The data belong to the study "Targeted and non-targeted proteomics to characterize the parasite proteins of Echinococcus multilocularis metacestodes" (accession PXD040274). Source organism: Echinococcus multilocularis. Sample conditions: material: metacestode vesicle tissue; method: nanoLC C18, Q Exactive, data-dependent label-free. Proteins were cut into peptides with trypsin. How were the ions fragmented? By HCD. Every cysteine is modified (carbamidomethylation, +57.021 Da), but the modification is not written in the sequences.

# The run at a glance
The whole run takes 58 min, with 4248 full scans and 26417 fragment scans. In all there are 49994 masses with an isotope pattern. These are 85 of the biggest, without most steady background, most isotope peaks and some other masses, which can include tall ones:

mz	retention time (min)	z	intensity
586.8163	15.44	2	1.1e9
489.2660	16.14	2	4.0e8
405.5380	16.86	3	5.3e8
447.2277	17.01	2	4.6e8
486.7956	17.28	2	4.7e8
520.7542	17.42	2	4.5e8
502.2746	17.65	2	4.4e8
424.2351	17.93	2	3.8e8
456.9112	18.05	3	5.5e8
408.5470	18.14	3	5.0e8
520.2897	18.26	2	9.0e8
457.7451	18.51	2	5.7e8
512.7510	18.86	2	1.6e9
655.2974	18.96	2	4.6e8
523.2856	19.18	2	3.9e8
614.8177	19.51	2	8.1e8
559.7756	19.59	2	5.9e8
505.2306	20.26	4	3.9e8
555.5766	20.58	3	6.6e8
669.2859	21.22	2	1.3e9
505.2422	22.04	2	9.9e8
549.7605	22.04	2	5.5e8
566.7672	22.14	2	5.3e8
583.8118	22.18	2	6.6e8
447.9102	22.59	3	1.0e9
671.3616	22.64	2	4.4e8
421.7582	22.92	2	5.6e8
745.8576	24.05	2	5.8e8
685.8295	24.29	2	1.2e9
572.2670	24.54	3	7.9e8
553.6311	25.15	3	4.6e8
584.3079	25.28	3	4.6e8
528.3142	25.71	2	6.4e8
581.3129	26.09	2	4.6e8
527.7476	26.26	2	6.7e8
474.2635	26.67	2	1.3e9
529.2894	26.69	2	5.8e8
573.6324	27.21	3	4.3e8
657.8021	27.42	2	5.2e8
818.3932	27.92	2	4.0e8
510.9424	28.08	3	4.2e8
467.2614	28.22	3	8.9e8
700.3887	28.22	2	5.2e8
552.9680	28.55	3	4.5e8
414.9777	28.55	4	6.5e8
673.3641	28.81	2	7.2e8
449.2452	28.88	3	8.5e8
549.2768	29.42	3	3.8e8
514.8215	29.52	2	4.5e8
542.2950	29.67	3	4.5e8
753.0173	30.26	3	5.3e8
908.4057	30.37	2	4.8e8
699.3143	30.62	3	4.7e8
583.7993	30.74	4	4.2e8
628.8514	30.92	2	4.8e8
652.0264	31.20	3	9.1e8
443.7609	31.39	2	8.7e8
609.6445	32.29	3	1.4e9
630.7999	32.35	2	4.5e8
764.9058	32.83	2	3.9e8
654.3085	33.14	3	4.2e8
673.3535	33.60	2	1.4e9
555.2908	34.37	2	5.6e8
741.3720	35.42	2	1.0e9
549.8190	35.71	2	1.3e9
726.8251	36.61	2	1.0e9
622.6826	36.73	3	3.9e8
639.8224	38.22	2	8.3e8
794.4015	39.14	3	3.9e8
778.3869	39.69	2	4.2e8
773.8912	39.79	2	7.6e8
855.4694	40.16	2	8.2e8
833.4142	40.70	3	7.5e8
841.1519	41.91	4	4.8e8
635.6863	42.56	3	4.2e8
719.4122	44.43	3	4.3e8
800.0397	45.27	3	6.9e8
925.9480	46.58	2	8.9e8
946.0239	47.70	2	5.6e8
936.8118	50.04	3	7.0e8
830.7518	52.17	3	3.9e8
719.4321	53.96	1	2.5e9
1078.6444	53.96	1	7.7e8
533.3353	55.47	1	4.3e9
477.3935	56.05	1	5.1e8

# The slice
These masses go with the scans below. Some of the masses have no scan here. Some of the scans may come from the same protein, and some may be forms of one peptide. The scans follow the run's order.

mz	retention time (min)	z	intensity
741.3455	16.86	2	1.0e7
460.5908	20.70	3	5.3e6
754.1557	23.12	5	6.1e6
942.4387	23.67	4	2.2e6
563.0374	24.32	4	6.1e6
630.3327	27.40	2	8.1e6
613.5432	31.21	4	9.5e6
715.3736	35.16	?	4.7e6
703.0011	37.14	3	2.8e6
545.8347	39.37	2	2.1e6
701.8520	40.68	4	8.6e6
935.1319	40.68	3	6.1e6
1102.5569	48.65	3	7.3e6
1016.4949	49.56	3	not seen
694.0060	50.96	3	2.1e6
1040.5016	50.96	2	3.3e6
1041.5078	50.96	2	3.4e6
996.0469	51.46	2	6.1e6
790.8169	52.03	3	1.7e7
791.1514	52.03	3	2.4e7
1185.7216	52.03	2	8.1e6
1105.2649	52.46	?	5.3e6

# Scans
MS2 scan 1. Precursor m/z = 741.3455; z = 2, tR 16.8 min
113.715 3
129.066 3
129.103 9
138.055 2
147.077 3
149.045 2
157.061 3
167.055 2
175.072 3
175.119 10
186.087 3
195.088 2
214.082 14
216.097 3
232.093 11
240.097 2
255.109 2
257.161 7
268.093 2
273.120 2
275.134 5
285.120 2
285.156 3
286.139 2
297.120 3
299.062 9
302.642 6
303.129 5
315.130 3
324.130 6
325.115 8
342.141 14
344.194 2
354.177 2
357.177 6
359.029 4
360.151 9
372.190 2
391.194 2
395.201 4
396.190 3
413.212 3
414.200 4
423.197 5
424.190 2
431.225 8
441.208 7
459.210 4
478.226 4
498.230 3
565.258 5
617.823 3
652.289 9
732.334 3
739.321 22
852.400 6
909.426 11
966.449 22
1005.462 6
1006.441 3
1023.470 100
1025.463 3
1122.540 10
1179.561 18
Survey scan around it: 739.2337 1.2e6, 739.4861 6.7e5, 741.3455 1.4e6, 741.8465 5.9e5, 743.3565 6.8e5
Interpretation: SSGAGVGGGLSSSSSER, 99%
From: Dynein light intermediate chain (EmuJ_000071800, A0A087VXH1)
Interpreted peaks:
internal GA	129.066
a2	147.077
b2-H2O	157.061
b2	175.072
y1	175.119
internal GAG	186.087
b3-H2O	214.082
internal SGA	216.097
b3	232.093
internal SGAG	273.120
a4	275.134
b4-H2O	285.120
internal GAGV	285.156
b4	303.129
b5-H2O	342.141
b5	360.151
y3	391.194
b6-H2O	441.208
y4	478.226
b7-H2O	498.230
y5	565.258
y6	652.289
prec-H2O++	732.334
y7	739.321
y8	852.400
y9	909.426
y10	966.449
y11-H2O	1005.462
y11-NH3	1006.441
y11	1023.470
y12	1122.540
y13	1179.561

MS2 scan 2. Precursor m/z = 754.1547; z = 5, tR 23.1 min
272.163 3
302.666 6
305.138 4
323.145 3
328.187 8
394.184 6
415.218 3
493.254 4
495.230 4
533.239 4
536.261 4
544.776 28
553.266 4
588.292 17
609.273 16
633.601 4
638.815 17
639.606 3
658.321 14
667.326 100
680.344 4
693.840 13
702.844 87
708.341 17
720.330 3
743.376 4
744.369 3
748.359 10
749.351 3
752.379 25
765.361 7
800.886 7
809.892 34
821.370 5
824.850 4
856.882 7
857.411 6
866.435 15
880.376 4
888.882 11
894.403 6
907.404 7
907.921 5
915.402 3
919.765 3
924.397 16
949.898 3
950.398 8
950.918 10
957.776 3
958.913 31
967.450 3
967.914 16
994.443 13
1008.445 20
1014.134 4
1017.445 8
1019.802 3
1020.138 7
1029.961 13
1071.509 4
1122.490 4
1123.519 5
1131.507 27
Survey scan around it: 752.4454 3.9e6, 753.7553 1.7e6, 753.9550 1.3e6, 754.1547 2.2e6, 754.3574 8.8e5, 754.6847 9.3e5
Interpretation: HNAATGGVGENGTESHEQASVLDVAGTSPSRPSSGSASR picked at isotope +2, 99%
From: Dynein light intermediate chain (EmuJ_000071800, A0A087VXH1)
Interpreted peaks:
b7++	305.138
b3	323.145
internal VLD	328.187
b4	394.184
internal SVLD	415.218
b5	495.230
b12++	533.239
y11-NH3++	536.261
y11++	544.776
y12++	588.292
b7	609.273
y13++	638.815
y14-H2O++	658.321
y14++	667.326
a8	680.344
y15-H2O++	693.840
y15++	702.844
b8	708.341
y16-H2O++	743.376
y8	748.359
y16++	752.379
b9	765.361
y17-H2O++	800.886
y17++	809.892
b17++	824.850
y18++	866.435
b18-NH3++	880.376
b18++	888.882
b10	894.403
b19-H2O++	915.402
y28+++	919.765
b19++	924.397
y29+++	957.776
b20-H2O++	958.913
b20++	967.914
b11	1008.445
b21++	1017.445
y31+++	1019.802
y31+++ M+1	1020.138
y11-NH3	1071.509
b23-H2O++	1122.490
b23++	1131.507

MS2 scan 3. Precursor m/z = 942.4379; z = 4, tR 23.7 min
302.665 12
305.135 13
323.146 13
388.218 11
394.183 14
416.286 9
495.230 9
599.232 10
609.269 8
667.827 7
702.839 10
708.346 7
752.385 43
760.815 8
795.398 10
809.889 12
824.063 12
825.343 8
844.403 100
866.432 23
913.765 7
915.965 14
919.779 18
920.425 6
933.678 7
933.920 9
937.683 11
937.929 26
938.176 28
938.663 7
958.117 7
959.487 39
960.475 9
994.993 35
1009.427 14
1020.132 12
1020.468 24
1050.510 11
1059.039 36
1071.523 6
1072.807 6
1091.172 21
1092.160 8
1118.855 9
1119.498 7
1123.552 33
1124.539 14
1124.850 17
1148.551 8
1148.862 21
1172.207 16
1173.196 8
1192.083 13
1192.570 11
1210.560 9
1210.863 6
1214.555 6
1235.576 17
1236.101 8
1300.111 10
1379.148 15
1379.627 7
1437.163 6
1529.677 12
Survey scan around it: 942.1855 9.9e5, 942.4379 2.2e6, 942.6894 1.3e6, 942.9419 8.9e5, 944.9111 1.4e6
Interpretation: HNAATGGVGEN[Deamidated]GTESHEQASVLDVAGTSPSRPSSGSASR picked at isotope +1, 90%
From: Dynein light intermediate chain (EmuJ_000071800, A0A087VXH1)
Interpreted peaks:
b7++	305.135
b3	323.146
b4	394.183
b5	495.230
b7	609.269
y15++	702.839
b8	708.346
y16++	752.385
b16++	760.815
y17++	809.889
y25+++	824.063
b17++	825.343
y18++	866.432
y19++	915.965
y28+++	919.779
prec-H2O++++	937.683
prec-NH3++++	937.929
prec-NH3++++ M+1	938.176
y29+++	958.117
y20++	959.487
y21++	994.993
b11	1009.427
y31+++	1020.132
y31+++ M+1	1020.468
y22-NH3++	1050.510
y22++	1059.039
y11-NH3	1071.523
y34+++	1091.172
y23++	1123.552
y35+++	1124.850
y36+++	1148.551
y37+++	1172.207
y24++	1192.083
y25++	1235.576
y26++	1300.111
y28++	1379.148
b29-NH3++	1379.627
y31++	1529.677

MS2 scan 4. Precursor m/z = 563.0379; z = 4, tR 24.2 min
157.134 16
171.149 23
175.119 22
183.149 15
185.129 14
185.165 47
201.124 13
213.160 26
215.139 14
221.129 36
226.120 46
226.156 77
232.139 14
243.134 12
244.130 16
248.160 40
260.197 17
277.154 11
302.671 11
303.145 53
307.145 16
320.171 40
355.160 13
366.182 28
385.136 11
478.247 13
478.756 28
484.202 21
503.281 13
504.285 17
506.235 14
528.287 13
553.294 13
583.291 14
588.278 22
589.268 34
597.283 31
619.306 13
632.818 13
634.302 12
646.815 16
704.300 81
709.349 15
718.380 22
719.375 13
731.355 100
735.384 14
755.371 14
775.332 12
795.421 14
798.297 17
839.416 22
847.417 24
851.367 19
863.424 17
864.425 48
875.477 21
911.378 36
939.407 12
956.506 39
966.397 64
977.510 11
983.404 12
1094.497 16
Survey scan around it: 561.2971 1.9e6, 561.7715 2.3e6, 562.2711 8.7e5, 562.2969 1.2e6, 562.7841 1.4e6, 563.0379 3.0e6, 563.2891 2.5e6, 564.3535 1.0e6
Interpretation: YRPGDDFDKVVPKPQEETK picked at isotope +1, 99%
From: Dynein light intermediate chain (EmuJ_000071800, A0A087VXH1)
Interpreted peaks:
internal PQ	226.120
internal PK	226.156
internal DK	244.130
y2	248.160
b2-NH3	303.145
b2	320.171
internal PQE	355.160
y6++	366.182
internal PGDD	385.136
y8++	478.756
internal PQEE	484.202
y9++	528.287
b10-H2O++	588.278
b5	589.268
b10++	597.283
y5	634.302
b11++	646.815
b6	704.300
internal PKPQEE	709.349
y6	731.355
b7	851.367
b15-NH3++	863.424
y8	956.506
b8	966.397
b9	1094.497

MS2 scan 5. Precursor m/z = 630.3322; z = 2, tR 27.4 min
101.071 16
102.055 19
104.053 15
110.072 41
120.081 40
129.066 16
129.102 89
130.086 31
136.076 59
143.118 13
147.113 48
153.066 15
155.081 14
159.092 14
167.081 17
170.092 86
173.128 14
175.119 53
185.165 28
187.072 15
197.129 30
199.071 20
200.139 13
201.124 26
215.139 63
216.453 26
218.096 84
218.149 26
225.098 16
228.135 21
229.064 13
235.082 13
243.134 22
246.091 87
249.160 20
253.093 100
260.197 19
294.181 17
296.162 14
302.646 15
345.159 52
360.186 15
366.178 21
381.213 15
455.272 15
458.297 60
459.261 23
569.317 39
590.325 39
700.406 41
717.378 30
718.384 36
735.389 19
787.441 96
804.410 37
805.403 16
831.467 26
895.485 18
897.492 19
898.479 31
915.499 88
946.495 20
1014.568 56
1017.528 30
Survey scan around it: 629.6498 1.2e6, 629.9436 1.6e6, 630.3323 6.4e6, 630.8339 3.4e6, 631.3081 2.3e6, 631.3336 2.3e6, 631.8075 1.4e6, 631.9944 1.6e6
Interpretation: NMVQSAGLGNLR, 99%
From: Solute carrier family 12 (EmuJ_000080600, A0A087VXN7)
Interpreted peaks:
imm(Q)	101.071
imm(M)	104.053
y1	175.119
a2	218.096
internal GLG	228.135
b2-NH3	229.064
b2	246.091
b3	345.159
y7	700.406
y8	787.441
y9-H2O	897.492
y9-NH3	898.479
y9	915.499
y10	1014.568

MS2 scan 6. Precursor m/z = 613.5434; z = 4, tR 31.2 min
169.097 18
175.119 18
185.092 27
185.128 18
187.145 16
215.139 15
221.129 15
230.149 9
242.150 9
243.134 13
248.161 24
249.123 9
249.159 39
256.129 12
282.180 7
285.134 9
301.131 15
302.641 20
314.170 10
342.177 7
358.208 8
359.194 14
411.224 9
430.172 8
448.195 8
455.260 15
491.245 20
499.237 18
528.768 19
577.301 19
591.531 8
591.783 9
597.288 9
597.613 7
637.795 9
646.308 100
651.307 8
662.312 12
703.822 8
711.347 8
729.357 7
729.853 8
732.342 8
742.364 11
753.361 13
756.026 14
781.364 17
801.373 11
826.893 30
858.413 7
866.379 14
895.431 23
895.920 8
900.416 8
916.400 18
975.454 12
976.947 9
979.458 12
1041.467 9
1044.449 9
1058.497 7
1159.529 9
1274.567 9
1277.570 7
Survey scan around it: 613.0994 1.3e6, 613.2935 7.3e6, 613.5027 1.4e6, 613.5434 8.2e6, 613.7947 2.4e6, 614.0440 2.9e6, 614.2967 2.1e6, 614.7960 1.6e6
Interpretation: SPALEYHFVDIRDEATDDQTK picked at isotope +1, 99%
From: Dynein light intermediate chain (EmuJ_000071800, A0A087VXH1)
Interpreted peaks:
internal PA	169.097
b2	185.092
internal AL	185.128
internal LE-CO	215.139
y2-H2O	230.149
internal LE	243.134
y2	248.161
b3	256.129
internal PAL	282.180
internal HF	285.134
internal YH	301.131
internal ALE	314.170
y3-H2O	358.208
y3-NH3	359.194
internal PALE	411.224
internal EYH	430.172
internal YHF	448.195
y4	491.245
y20++++	591.531
y20++++ M+1	591.783
y15+++	597.288
y11-NH3++	637.795
y11++	646.308
y12++	703.822
internal PALEYH	711.347
y18+++	732.342
y13++	753.361
y19+++	756.026
y14++	826.893
y15++	895.431
y16++	976.947
y17++	1041.467
b10	1159.529
y11-NH3	1274.567

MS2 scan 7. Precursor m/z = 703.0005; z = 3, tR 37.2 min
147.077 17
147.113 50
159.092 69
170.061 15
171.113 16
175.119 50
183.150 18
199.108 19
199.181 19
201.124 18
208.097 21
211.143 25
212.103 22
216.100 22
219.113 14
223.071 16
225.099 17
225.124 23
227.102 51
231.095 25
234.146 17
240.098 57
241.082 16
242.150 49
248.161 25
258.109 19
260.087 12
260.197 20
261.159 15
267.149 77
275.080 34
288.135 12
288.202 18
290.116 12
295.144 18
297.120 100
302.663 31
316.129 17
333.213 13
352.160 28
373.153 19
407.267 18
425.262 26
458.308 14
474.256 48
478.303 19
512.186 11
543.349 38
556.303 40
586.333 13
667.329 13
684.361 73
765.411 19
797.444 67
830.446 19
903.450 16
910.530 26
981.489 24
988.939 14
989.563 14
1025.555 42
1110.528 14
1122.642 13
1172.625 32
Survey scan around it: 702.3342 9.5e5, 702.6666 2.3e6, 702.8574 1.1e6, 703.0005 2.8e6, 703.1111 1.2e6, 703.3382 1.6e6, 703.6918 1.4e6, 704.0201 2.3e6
Interpretation: EQGMTEEQFDIIQMHIR picked at isotope +2, 99%
From: Dynein light intermediate chain (EmuJ_000071800, A0A087VXH1)
Interpreted peaks:
y1	175.119
b2-H2O	240.098
b2-NH3	241.082
b2	258.109
y2	288.202
internal GMT	290.116
b3-H2O	297.120
y3	425.262
y4	556.303
y5-NH3	667.329
y5	684.361
y6	797.444
y7	910.530
y8	1025.555
y9	1172.625

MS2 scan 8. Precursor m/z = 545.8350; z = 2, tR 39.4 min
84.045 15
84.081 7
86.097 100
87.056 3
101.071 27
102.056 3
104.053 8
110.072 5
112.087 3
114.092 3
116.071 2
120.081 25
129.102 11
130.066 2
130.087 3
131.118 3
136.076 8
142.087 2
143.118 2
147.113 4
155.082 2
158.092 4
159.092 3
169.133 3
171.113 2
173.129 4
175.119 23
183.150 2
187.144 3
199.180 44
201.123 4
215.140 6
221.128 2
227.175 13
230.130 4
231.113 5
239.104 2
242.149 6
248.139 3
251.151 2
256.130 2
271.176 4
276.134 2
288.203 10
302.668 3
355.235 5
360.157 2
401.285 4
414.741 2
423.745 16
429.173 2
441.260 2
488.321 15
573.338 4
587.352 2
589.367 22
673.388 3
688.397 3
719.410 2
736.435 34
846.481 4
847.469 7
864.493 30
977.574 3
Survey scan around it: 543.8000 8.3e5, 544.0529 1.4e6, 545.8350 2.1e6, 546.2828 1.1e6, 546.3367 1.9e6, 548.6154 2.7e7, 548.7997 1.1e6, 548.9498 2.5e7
Interpretation: LLQFTSILR, 99%
From: Solute carrier family 12 (EmuJ_000080600, A0A087VXN7)
Interpreted peaks:
imm(Q-NH3)	84.045
imm(L/I)	86.097
imm(Q)	101.071
imm(R-NH3)	112.087
imm(F)	120.081
y1-NH3	158.092
internal SI-CO	173.129
y1	175.119
a2	199.180
internal SI	201.123
b2	227.175
internal LQ	242.149
internal QF-CO	248.139
y2-NH3	271.176
internal QF	276.134
y2	288.203
b3	355.235
y3	401.285
y7-H2O++	423.745
y4	488.321
y5	589.367
y6-NH3	719.410
y6	736.435
y7-H2O	846.481
y7-NH3	847.469
y7	864.493
y8	977.574

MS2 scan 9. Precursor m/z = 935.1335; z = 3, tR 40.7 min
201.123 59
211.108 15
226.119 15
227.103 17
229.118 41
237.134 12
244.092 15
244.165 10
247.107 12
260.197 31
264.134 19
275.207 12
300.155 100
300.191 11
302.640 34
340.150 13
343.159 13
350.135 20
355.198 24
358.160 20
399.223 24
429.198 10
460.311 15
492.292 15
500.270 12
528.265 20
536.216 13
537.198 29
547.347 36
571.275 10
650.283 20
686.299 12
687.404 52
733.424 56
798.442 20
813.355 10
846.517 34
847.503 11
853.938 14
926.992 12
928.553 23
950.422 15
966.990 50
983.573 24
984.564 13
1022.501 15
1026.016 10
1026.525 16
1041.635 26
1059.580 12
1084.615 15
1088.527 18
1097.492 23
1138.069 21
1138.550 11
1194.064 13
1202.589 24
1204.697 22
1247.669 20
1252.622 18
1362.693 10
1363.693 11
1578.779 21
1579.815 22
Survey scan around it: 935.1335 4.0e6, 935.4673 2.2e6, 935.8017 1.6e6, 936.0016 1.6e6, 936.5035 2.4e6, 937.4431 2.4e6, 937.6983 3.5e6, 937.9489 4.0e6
Interpretation: GIEVEVNEPEKSEDYTHLWSSILK picked at isotope +1, 99%
From: Dynein light intermediate chain (EmuJ_000071800, A0A087VXH1)
Interpreted peaks:
internal SI	201.123
internal EV-H2O	211.108
internal EP	227.103
internal EV	229.118
internal NE	244.092
y2	260.197
b3	300.155
internal EVE-H2O	340.150
internal EVN	343.159
internal PEK	355.198
internal EVE	358.160
b4	399.223
y4	460.311
y8++	492.292
a5	500.270
b5	528.265
y5	547.347
internal PEKSE	571.275
internal PEKSED	686.299
y6	733.424
y7	846.517
y14++	853.938
y16++	966.990
y8	983.573
y17-H2O++	1022.501
y9	1084.615
y18++	1088.527
y19++	1138.069
y20-NH3++	1194.064
y20++	1202.589
y10	1247.669
y11	1362.693
y11 M+1	1363.693
y13	1578.779

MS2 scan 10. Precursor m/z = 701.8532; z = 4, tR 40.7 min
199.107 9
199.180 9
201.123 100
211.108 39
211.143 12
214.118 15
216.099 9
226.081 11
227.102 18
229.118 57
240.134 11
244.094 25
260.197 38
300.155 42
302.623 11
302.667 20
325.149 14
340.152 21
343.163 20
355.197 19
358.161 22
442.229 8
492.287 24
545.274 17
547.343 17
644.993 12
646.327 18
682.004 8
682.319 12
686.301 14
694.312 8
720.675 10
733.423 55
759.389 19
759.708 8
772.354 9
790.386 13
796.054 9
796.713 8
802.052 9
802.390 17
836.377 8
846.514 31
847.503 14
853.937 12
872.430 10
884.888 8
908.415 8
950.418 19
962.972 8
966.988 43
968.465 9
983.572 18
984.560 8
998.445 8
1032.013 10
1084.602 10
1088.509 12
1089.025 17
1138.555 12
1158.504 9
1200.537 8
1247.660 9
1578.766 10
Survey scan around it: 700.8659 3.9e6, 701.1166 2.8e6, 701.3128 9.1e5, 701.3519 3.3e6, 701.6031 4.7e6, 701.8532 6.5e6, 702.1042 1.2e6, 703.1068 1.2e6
Interpretation: GIEVEVNEPEKSEDYTHLWSSILK picked at isotope +2, 70%; or GIEVEVN[Deamidated]EPEKSEDYTHLWSSILK picked at isotope +1, 30%
From: Dynein light intermediate chain (EmuJ_000071800, A0A087VXH1)
Interpreted peaks under the best match:
y2	260.197
b3	300.155
internal EVN-H2O	325.149
internal EVE-H2O	340.152
internal EVN	343.163
internal PEK	355.197
internal EVE	358.161
internal VEVN	442.229
y8++	492.287
y5	547.343
y16+++	644.993
internal PEKSED	686.301
y6	733.423
y20+++	802.052
y20+++ M+1	802.390
y7	846.514
y14++	853.937
y16++	966.988
y8	983.572
y9	1084.602
y10	1247.660
y13	1578.766

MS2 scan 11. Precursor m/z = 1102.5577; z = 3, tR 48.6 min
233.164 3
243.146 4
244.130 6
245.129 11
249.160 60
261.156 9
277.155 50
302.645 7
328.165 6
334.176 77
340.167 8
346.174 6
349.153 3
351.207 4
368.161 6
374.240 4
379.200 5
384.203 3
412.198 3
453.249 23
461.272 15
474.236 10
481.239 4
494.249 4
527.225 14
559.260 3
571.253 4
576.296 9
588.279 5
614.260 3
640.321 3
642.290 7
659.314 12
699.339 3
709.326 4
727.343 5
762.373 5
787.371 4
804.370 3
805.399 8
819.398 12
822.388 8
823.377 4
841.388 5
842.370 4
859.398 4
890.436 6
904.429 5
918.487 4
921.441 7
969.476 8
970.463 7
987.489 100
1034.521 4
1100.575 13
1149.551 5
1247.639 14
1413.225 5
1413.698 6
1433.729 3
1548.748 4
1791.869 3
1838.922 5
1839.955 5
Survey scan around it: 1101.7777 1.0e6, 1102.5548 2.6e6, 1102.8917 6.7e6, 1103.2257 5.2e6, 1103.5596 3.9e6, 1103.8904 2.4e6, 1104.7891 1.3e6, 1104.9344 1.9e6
Interpretation: IYGFPFTQNAYVIDKDSVFIPAGWDSLNK, 99%
From: Dynein light intermediate chain (EmuJ_000071800, A0A087VXH1)
Interpreted peaks:
y2-H2O	243.146
y2-NH3	244.130
internal FP	245.129
a2	249.160
y2	261.156
b2	277.155
internal PFT-H2O	328.165
b3	334.176
internal PFT	346.174
internal NAY	349.153
internal YGF	368.161
y3	374.240
internal PAGW	412.198
a4	453.249
y4	461.272
internal PFTQ	474.236
b4	481.239
y9++	494.249
internal PAGWD	527.225
y5	576.296
internal PFTQN	588.279
internal PAGWDS	614.260
internal PFTQNA	659.314
y6	762.373
y7	819.398
y8	890.436
y9-H2O	969.476
y9-NH3	970.463
y9	987.489
y10	1100.575
y11	1247.639
y25++	1413.225
y13	1433.729

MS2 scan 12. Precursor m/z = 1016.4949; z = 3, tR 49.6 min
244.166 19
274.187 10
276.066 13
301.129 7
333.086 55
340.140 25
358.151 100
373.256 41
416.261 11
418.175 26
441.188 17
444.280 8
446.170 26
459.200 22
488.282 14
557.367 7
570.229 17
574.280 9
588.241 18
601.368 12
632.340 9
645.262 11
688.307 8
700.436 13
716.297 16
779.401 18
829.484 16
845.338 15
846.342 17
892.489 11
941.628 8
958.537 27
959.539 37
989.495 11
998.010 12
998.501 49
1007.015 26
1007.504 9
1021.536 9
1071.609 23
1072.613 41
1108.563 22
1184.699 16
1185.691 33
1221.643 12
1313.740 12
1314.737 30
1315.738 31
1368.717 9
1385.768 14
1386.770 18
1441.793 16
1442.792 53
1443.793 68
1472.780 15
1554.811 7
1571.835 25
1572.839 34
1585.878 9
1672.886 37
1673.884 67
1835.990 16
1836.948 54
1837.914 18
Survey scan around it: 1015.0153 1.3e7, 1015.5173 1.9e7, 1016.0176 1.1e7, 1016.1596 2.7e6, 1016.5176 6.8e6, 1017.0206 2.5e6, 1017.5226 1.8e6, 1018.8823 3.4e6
Interpretation: TTNKEPAETALDDQYFLSEIFTDLQR picked at isotope +2, 85%; or anything else, 15%
From: Dynein light intermediate chain (EmuJ_000071800, A0A087VXH1)
Interpreted peaks:
y3	416.261
b5	574.280
y5	632.340
y6	779.401
y7	892.489
y8	1021.536
y9	1108.563
y10	1221.643
y11	1368.717

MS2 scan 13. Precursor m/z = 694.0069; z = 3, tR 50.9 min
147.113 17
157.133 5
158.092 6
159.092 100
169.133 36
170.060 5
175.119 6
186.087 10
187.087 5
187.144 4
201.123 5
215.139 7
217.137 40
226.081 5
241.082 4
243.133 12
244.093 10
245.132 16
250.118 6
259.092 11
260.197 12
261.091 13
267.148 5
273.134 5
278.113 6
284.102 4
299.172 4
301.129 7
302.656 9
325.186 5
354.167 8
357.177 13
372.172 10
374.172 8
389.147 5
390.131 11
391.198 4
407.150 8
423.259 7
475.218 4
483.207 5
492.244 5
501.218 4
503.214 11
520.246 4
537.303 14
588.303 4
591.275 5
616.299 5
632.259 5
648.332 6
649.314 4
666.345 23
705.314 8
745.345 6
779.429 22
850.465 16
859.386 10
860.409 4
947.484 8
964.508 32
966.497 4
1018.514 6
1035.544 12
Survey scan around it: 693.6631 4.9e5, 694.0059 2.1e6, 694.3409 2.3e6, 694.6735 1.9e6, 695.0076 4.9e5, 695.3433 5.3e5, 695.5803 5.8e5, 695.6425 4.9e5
Interpretation: IMEELENWANALENYIK, 99%
From: Dynein light intermediate chain (EmuJ_000071800, A0A087VXH1)
Interpreted peaks:
y1	147.113
internal AN-CO	158.092
imm(W)	159.092
internal AN	186.087
internal EL-CO	215.139
a2	217.137
internal EN-H2O	226.081
internal EE-H2O	241.082
internal EL	243.133
internal EN	244.093
b2	245.132
internal NY-CO	250.118
internal EE	259.092
y2	260.197
internal ME	261.091
internal NW-CO	273.134
internal NY	278.113
internal NAL	299.172
internal NW	301.129
internal LEN	357.177
b3	374.172
internal MEE	390.131
internal NYI	391.198
y3	423.259
a4	475.218
internal EELE	501.218
b4	503.214
y4	537.303
a5	588.303
b5	616.299
y5-H2O	648.332
y5-NH3	649.314
y5	666.345
b6	745.345
y6	779.429
y7	850.465
b7	859.386
y8-NH3	947.484
y8	964.508
y9-NH3	1018.514
y9	1035.544

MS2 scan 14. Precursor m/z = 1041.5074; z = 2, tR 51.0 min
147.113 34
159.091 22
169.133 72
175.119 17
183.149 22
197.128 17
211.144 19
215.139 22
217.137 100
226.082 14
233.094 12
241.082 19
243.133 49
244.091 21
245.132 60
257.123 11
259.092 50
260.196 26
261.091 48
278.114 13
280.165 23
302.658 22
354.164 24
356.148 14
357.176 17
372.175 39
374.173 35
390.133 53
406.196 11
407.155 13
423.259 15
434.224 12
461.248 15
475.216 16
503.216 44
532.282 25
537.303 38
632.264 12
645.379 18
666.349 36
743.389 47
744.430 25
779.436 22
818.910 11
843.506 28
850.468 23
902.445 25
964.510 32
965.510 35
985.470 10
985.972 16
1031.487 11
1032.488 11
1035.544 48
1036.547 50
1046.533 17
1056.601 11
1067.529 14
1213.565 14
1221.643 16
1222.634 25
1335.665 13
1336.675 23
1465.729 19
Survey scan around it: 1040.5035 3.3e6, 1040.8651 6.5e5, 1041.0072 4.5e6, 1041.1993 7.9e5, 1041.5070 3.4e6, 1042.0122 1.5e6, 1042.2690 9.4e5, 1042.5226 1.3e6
Interpretation: IMEELENWANALENYIK picked at isotope +2, 99%
From: Dynein light intermediate chain (EmuJ_000071800, A0A087VXH1)
Interpreted peaks:
y1	147.113
imm(W)	159.091
a2	217.137
b2	245.132
internal ANA	257.123
y2	260.196
internal EEL-H2O	354.164
internal LEN	357.176
internal EEL	372.175
b3	374.173
internal MEE	390.133
internal ENY	407.155
y3	423.259
b4	503.216
y4	537.303
y5	666.349
y6	779.436
y7	850.468
y8	964.510
y8 M+1	965.510
y9	1035.544
y9 M+1	1036.547
y11	1335.665
y11 M+1	1336.675

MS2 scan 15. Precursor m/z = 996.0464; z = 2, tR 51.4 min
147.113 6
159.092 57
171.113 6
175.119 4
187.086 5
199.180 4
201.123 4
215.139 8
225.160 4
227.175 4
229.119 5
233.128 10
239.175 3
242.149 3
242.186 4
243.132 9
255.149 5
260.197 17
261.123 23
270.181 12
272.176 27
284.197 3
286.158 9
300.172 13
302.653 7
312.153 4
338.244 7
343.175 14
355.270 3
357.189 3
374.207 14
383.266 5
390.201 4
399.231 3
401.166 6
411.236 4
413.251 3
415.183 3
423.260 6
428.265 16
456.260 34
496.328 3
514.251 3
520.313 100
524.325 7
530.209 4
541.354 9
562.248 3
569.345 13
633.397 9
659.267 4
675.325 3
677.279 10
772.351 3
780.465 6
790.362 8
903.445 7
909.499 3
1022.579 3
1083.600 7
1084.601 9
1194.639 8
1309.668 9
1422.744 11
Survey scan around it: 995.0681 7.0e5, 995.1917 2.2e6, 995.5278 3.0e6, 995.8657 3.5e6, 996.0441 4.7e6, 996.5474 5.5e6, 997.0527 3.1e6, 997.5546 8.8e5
Interpretation: LGVWILDGDLEFIPYLK, 99%
From: Dynein light intermediate chain (EmuJ_000071800, A0A087VXH1)
Interpreted peaks:
y1	147.113
imm(W)	159.092
b2	171.113
internal IL-CO	199.180
internal LD-CO	201.123
internal LE-CO	215.139
internal IL	227.175
internal LD	229.119
internal PY-CO	233.128
a3	242.186
internal LE	243.132
y2	260.197
internal PY	261.123
b3	270.181
internal WI-CO	272.176
internal WI	300.172
internal GVW	343.175
internal IPY	374.207
internal LEF	390.201
internal LDGD	401.166
internal WIL	413.251
internal GDLE	415.183
y3	423.260
a4	428.265
b4	456.260
y4	520.313
b5	569.345
y5	633.397
y6	780.465
y10	1194.639
y11	1309.668
y12	1422.744

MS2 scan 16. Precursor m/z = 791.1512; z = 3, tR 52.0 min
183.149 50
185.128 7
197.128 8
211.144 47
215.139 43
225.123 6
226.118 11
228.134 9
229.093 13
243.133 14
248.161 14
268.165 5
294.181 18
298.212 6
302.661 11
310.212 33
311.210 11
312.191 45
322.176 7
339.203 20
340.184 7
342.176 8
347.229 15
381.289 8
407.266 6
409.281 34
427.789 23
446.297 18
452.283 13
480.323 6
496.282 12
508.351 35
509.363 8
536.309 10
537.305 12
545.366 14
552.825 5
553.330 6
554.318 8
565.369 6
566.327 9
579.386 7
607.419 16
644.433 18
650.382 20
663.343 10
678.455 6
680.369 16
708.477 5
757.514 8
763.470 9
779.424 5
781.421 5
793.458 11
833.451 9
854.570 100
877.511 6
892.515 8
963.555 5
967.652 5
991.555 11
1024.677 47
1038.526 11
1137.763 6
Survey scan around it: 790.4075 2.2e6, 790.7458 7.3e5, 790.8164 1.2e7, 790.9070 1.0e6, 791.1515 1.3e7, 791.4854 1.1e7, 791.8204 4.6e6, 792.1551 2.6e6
Interpretation: ELPITPGALINNLGIPLVVVVTK picked at isotope +1, 98%
From: Dynein light intermediate chain (EmuJ_000071800, A0A087VXH1)
Interpreted peaks:
internal LP-CO	183.149
internal AL	185.128
internal LP	211.144
a2	215.139
b2-H2O	225.123
internal PGA	226.118
internal IN	228.134
internal NN	229.093
b2	243.133
y2	248.161
internal GIP	268.165
internal ALI	298.212
internal PLV	310.212
a3	312.191
b3-H2O	322.176
internal PGAL	339.203
b3	340.184
internal INN	342.176
y3	347.229
internal PLVV	409.281
y8++	427.789
y4	446.297
internal PGALI	452.283
internal PLVVV	508.351
b5-H2O	536.309
internal PITPGA	537.305
y5	545.366
b5	554.318
internal PGALIN	566.327
internal PLVVVV	607.419
y6	644.433
y7	757.514
b8	779.424
y8	854.570
b9	892.515
y9	967.652
y10	1024.677
y11	1137.763

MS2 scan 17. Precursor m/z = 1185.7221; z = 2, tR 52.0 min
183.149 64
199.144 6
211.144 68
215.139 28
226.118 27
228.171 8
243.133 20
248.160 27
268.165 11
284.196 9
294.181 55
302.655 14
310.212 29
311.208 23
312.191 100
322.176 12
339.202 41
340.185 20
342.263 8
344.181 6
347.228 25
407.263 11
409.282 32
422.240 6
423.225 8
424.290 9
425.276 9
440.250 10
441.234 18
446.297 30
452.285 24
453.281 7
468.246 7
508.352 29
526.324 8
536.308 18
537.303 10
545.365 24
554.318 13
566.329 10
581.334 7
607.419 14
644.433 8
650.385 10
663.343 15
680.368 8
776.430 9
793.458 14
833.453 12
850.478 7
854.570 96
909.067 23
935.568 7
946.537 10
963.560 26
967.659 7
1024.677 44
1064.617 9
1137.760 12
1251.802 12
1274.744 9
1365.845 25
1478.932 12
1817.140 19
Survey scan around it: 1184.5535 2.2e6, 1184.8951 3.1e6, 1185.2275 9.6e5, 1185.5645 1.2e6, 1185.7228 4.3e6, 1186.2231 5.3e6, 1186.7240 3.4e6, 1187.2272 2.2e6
Interpretation: ELPITPGALINNLGIPLVVVVTK, 95%
From: Dynein light intermediate chain (EmuJ_000071800, A0A087VXH1)
Interpreted peaks:
internal LP-CO	183.149
internal VV	199.144
internal LP	211.144
a2	215.139
internal PGA	226.118
b2	243.133
y2	248.160
internal GIP	268.165
internal LGI	284.196
internal PLV	310.212
a3	312.191
b3-H2O	322.176
internal PGAL	339.202
b3	340.185
y3	347.228
internal PLVV	409.282
internal LPIT	425.276
y4	446.297
internal PGALI	452.285
internal PLVVV	508.352
a5	526.324
b5-H2O	536.308
internal PITPGA	537.303
y5	545.365
b5	554.318
internal PGALIN	566.329
internal PLVVVV	607.419
y6	644.433
y8	854.570
y18++	909.067
y9	967.659
y10	1024.677
y11	1137.760
y12	1251.802
y13	1365.845
y14	1478.932

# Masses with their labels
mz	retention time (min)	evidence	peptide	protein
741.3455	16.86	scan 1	SSGAGVGGGLSSSSSER	Dynein light intermediate chain (A0A087VXH1)
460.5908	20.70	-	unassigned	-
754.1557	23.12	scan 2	HNAATGGVGENGTESHEQASVLDVAGTSPSRPSSGSASR picked at isotope +2	Dynein light intermediate chain (A0A087VXH1)
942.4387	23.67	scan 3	HNAATGGVGEN[Deamidated]GTESHEQASVLDVAGTSPSRPSSGSASR picked at isotope +1	Dynein light intermediate chain (A0A087VXH1)
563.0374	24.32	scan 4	YRPGDDFDKVVPKPQEETK picked at isotope +1	Dynein light intermediate chain (A0A087VXH1)
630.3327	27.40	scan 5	NMVQSAGLGNLR	Solute carrier family 12 (A0A087VXN7)
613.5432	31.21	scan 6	SPALEYHFVDIRDEATDDQTK picked at isotope +1	Dynein light intermediate chain (A0A087VXH1)
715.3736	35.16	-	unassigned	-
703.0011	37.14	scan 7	EQGMTEEQFDIIQMHIR picked at isotope +2	Dynein light intermediate chain (A0A087VXH1)
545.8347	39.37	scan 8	LLQFTSILR	Solute carrier family 12 (A0A087VXN7)
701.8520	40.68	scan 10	GIEVEVNEPEKSEDYTHLWSSILK picked at isotope +2 (uncertain)	Dynein light intermediate chain (A0A087VXH1)
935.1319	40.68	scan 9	GIEVEVNEPEKSEDYTHLWSSILK picked at isotope +1	Dynein light intermediate chain (A0A087VXH1)
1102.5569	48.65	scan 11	IYGFPFTQNAYVIDKDSVFIPAGWDSLNK	Dynein light intermediate chain (A0A087VXH1)
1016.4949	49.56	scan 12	TTNKEPAETALDDQYFLSEIFTDLQR picked at isotope +2	Dynein light intermediate chain (A0A087VXH1)
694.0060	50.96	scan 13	IMEELENWANALENYIK	Dynein light intermediate chain (A0A087VXH1)
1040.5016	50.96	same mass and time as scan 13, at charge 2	IMEELENWANALENYIK	Dynein light intermediate chain (A0A087VXH1)
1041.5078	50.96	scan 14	IMEELENWANALENYIK picked at isotope +2	Dynein light intermediate chain (A0A087VXH1)
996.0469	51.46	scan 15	LGVWILDGDLEFIPYLK	Dynein light intermediate chain (A0A087VXH1)
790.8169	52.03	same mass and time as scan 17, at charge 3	ELPITPGALINNLGIPLVVVVTK	Dynein light intermediate chain (A0A087VXH1)
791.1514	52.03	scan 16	ELPITPGALINNLGIPLVVVVTK picked at isotope +1	Dynein light intermediate chain (A0A087VXH1)
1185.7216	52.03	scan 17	ELPITPGALINNLGIPLVVVVTK	Dynein light intermediate chain (A0A087VXH1)
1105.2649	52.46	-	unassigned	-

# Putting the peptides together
- Scans 1, 2, 3, 4, 6, 7, 9, 10, 11, 12, 13, 14, 15, 16 and 17: 11 peptides of Dynein light intermediate chain (EmuJ_000071800, A0A087VXH1). These scans cover residues 2-25, 67-104, 129-145, 278-300, 310-326, 358-386, 397-480 and 483-499 of its 580 residues.
- Scans 5 and 8: 2 peptides of Solute carrier family 12 (EmuJ_000080600, A0A087VXN7). These scans cover residues 757-768 and 791-799 of its 1182 residues.